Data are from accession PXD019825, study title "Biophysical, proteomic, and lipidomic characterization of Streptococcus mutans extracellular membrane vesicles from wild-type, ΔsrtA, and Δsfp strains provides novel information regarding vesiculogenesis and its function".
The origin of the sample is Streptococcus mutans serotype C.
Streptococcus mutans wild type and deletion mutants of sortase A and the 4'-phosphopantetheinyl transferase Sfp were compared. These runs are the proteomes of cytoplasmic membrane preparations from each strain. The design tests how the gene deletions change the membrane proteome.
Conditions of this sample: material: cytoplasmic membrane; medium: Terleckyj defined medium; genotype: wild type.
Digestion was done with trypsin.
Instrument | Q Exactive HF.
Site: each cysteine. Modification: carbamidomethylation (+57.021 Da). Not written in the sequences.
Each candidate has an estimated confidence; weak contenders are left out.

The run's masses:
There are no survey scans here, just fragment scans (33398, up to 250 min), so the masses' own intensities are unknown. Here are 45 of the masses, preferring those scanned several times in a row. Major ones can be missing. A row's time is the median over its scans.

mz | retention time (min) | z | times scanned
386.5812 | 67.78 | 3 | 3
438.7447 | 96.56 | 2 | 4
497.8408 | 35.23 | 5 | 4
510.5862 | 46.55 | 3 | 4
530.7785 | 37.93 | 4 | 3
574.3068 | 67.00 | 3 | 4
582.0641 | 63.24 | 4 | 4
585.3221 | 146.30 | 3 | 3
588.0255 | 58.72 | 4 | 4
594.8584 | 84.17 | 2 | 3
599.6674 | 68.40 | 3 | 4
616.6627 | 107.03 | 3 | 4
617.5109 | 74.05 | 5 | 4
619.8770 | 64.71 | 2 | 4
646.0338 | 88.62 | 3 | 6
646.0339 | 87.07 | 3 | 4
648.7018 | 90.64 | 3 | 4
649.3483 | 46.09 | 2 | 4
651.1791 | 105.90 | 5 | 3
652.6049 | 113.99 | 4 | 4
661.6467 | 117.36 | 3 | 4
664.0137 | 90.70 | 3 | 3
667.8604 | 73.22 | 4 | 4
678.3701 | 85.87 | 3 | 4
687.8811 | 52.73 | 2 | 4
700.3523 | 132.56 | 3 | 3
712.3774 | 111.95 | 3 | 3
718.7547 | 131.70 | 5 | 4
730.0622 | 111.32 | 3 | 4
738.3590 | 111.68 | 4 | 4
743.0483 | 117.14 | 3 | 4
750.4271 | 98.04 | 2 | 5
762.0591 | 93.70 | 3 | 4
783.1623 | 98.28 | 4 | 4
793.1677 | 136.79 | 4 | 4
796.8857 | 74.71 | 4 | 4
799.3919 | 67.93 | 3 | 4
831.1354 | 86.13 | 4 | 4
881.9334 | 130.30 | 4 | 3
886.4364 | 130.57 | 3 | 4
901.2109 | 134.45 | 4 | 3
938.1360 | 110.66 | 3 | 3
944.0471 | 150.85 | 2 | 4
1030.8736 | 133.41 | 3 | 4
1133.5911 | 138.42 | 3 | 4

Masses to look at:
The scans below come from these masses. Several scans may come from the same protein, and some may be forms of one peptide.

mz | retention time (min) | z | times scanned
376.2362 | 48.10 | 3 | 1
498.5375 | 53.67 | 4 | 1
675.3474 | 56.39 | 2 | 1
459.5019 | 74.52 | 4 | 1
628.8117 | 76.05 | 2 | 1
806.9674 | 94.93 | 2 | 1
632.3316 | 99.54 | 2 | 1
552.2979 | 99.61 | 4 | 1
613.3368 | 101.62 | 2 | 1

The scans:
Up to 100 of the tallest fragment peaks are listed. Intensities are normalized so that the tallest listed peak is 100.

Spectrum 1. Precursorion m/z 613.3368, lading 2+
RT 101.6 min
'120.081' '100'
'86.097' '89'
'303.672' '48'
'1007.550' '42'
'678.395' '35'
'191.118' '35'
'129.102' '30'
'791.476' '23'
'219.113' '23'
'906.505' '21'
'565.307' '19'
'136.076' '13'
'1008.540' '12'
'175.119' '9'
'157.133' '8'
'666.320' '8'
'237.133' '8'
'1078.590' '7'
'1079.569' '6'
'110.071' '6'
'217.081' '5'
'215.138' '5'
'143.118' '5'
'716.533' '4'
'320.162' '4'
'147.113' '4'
Best candidate: FATDLLNYLR (strong)
From: DNA-directed DNA polymerase (dnaX, A0AAX1K2P3)
Assignments: y(1) at 175.119, y(4) at 565.307, y(5) at 678.395, y(6) at 791.476, y(7) at 906.505, y(8) at 1007.550, y(9) at 1078.590, b(2) at 219.113, b(3) at 320.162, a(2) at 191.118, int. TD at 217.081, immonium L/I at 86.097, immonium F at 120.081, immonium Y at 136.076

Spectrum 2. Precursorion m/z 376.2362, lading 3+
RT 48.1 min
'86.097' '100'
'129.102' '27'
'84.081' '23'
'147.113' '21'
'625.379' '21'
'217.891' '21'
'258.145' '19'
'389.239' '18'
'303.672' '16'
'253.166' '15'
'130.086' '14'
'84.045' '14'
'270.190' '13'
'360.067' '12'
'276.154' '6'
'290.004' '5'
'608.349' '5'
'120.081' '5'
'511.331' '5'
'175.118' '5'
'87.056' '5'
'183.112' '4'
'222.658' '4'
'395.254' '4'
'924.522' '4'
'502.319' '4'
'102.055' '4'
Best candidate: LRIQNLLEK (very strong)
From: ABC transporter ATP-binding protein (IGS65_003200, A0AAX1K442)
Assignments: y(1) at 147.113, y(2) at 276.154, y(3) at 389.239, y(4) at 502.319, b(2) at 270.190, b(4) at 511.331, b(5) at 625.379, y(1)-H2O at 129.102, y(1)-NH3 at 130.086, y(2)-H2O at 258.145, b(2)-NH3 at 253.166, b(5)-NH3 at 608.349, immonium E-H2O at 84.045, immonium K-NH3 at 84.081, immonium L/I at 86.097, immonium N at 87.056, immonium E at 102.055

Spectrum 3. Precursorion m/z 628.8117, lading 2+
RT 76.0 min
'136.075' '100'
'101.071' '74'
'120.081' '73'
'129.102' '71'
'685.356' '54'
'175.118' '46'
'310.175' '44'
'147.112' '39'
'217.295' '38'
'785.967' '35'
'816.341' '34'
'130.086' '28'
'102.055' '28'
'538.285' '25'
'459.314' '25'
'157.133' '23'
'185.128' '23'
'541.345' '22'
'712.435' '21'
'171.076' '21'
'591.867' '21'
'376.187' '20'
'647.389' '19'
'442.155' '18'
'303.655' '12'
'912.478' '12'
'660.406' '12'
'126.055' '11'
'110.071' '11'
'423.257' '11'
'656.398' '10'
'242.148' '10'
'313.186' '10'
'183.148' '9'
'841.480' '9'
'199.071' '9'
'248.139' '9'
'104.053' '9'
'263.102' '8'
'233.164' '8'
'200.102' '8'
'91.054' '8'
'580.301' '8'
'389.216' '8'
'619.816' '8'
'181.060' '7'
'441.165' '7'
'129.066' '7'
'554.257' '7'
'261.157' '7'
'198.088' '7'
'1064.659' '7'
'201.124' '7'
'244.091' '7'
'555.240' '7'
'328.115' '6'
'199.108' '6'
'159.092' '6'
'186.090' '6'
Best candidate: QSENIFDLYK (very strong)
From: Peptide synthetase (SMU_1345c, Q8DTJ2)
Assignments: y(1) at 147.112, y(2) at 310.175, y(3) at 423.257, y(4) at 538.285, y(5) at 685.356, y(7) at 912.478, y(1)-H2O at 129.102, y(1)-NH3 at 130.086, b(2)-H2O at 198.088, b(2)-NH3 at 199.071, b(3)-NH3 at 328.115, b(4)-NH3 at 442.155, b(5)-H2O at 554.257, b(5)-NH3 at 555.240, b(7)-H2O at 816.341, a(1) at 101.071, int. IF-CO at 233.164, int. EN at 244.091, int. IF at 261.157, int. FD at 263.102, int. IFD at 376.187, immonium E at 102.055, immonium F at 120.081, immonium Y at 136.075

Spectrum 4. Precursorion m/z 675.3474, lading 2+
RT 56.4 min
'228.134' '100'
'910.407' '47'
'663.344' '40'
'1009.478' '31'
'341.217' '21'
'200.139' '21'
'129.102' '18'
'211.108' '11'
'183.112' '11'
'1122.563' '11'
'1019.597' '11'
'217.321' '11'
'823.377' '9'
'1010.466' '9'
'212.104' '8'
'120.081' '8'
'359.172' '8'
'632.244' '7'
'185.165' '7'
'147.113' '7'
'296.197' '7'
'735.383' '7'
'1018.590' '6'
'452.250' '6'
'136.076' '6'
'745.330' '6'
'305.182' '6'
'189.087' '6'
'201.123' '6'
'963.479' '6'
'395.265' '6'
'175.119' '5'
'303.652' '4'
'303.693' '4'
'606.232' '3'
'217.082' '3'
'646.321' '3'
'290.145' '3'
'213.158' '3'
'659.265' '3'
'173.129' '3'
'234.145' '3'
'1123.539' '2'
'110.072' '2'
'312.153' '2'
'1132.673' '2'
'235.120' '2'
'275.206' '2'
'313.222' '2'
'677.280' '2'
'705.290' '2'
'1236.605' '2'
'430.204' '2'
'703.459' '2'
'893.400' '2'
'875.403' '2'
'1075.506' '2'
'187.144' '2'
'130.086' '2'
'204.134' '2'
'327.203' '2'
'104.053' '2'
Best candidate: INIVSCPNFASK (very strong)
From: Peptide synthetase (SMU_1345c, Q8DTJ2)
Assignments: y(1) at 147.113, y(2) at 234.145, y(3) at 305.182, y(4) at 452.250, y(6) at 663.344, y(7) at 823.377, y(8) at 910.407, y(9) at 1009.478, y(10) at 1122.563, y(11) at 1236.605, b(2) at 228.134, b(3) at 341.217, y(1)-H2O at 129.102, y(1)-NH3 at 130.086, y(6)-NH3 at 646.321, b(2)-NH3 at 211.108, a(2) at 200.139, a(3) at 313.222, int. IV-CO at 185.165, int. PN at 212.104, int. IV at 213.158, int. NIV at 327.203, int. PNF at 359.172, immonium F at 120.081

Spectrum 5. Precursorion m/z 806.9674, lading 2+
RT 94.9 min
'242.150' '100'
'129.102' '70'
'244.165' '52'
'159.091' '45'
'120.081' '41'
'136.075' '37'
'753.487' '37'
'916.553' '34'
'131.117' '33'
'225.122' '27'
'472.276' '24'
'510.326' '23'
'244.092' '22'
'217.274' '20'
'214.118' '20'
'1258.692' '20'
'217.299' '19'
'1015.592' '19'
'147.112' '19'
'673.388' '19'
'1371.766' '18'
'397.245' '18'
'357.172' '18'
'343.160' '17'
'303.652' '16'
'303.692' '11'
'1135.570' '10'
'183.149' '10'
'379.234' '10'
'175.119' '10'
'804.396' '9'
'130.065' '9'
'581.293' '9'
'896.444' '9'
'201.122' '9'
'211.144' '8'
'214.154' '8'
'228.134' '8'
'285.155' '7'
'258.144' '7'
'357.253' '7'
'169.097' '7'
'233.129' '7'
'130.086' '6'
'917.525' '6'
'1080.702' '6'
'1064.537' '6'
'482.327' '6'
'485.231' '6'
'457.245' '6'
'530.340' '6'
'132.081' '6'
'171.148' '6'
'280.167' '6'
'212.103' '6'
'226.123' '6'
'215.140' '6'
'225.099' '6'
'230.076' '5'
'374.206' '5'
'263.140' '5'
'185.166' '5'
Best candidate: LQINEVYPISVIPK (very strong)
From: Peptide synthetase (SMU_1345c, Q8DTJ2)
Assignments: y(1) at 147.112, y(2) at 244.165, y(3) at 357.253, y(7) at 753.487, y(8) at 916.553, y(11) at 1258.692, y(12) at 1371.766, b(2) at 242.150, y(1)-H2O at 129.102, y(1)-NH3 at 130.086, b(2)-NH3 at 225.122, b(5)-NH3 at 581.293, a(2) at 214.154, int. NEV at 343.160, int. YPI at 374.206, int. PISV at 397.245, int. QINE at 485.231, int. PISVI at 510.326, immonium Y at 136.075

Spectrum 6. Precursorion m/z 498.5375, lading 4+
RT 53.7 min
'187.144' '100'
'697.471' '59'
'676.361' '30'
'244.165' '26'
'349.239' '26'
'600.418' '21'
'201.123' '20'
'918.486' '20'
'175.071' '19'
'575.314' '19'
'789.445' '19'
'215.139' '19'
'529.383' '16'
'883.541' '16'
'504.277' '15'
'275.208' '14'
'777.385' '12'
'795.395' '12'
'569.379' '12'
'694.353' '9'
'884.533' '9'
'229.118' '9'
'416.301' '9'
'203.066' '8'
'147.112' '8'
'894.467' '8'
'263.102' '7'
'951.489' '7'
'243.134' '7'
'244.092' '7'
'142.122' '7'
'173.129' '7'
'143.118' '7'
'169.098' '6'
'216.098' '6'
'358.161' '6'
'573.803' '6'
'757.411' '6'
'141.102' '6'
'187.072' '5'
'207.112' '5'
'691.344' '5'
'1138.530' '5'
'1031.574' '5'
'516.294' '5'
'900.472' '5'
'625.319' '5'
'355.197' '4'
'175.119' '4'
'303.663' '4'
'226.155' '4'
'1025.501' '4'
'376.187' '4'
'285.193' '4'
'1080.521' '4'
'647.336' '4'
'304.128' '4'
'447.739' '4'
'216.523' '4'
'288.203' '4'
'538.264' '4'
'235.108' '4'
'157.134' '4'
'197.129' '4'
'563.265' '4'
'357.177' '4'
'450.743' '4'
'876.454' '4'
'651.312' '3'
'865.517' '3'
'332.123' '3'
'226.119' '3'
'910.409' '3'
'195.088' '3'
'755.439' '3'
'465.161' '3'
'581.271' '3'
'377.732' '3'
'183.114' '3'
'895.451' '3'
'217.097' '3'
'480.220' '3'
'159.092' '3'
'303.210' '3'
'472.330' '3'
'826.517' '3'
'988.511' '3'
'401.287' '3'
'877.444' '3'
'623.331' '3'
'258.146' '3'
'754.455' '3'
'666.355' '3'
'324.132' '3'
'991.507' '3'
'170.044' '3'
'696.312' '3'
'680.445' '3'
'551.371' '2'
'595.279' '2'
Best candidate: TITIGHEGVTVGEPAIIRK (very strong)
From: Peptide synthetase (SMU_1345c, Q8DTJ2)
Assignments: y(1) at 147.112, y(2) at 303.210, y(3) at 416.301, y(4) at 529.383, y(5) at 600.418, y(6) at 697.471, y(6)(2+) at 349.239, y(7) at 826.517, y(8) at 883.541, b(2) at 215.139, y(6)-NH3 at 680.445, y(8)-H2O at 865.517, b(2)-H2O at 197.129, b(10)-H2O at 991.507, a(2) at 187.144, int. GVT at 258.146, int. GHE at 324.132
Probable co-eluting peptide: DSFDIELTAGGDKK, 3+, precursor 499.24. Ions: b(2) at 203.066, y(2) at 275.208, b(4) at 465.161, y(5) at 504.277, y(6) at 575.314, y(7) at 676.361, y(8) at 789.445, y(9) at 918.486, y(10) at 1031.574

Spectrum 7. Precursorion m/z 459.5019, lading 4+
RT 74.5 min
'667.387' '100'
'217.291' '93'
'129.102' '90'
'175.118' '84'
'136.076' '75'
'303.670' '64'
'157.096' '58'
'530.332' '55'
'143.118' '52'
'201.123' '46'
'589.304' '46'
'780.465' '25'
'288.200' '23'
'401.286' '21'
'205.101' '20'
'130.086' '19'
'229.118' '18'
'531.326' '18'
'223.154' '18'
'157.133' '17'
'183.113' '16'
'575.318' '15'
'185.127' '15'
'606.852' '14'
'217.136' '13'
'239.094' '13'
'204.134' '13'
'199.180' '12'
Best candidate: not identified

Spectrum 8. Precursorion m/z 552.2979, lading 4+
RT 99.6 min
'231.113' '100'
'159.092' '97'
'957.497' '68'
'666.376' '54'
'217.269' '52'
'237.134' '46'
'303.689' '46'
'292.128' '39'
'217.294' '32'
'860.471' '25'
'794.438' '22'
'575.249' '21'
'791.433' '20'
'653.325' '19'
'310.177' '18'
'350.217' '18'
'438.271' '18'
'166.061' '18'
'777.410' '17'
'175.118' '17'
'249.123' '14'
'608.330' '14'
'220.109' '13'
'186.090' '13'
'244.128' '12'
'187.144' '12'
Best candidate: EFIVHPINWLYQIDKYK (strong)
From: Peptide synthetase (SMU_1345c, Q8DTJ2)
Assignments: y(2) at 310.177, y(3) at 438.271, y(5) at 666.376, y(6) at 794.438, y(7) at 957.497, y(6)-NH3 at 777.410, b(5)-H2O at 608.330, a(2) at 249.123, int. IVH at 350.217, immonium W at 159.092

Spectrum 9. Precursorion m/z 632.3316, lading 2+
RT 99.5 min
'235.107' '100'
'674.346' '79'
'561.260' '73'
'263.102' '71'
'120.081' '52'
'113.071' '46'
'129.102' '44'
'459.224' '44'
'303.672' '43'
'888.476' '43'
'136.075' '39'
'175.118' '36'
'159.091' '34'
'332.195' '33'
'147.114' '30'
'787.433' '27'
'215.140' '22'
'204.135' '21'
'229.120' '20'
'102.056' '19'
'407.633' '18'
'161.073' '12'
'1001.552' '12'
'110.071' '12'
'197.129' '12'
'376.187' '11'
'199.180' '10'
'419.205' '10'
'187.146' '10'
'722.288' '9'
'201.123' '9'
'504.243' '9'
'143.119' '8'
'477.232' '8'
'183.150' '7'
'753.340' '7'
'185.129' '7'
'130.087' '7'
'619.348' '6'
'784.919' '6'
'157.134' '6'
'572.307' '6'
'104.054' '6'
Best candidate: no confident match

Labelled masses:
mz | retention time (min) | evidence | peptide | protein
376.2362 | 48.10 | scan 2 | LRIQNLLEK | ABC transporter ATP-binding protein (A0AAX1K442)
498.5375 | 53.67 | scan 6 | TITIGHEGVTVGEPAIIRK | Peptide synthetase (Q8DTJ2)
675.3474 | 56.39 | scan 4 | INIVSCPNFASK | Peptide synthetase (Q8DTJ2)
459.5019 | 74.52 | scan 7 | unassigned | -
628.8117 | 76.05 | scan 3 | QSENIFDLYK | Peptide synthetase (Q8DTJ2)
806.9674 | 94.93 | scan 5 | LQINEVYPISVIPK | Peptide synthetase (Q8DTJ2)
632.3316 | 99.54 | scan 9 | unassigned | -
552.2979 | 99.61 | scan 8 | EFIVHPINWLYQIDKYK | Peptide synthetase (Q8DTJ2)
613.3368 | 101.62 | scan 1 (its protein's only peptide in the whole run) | FATDLLNYLR | dnaX (rests on one peptide)

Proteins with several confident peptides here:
- Scans 3, 4, 5, 6 and 8: 5 peptides of Peptide synthetase (SMU_1345c, Q8DTJ2). These scans cover residues 222-250, 325-343, 480-489 and 504-517 of its 633 residues.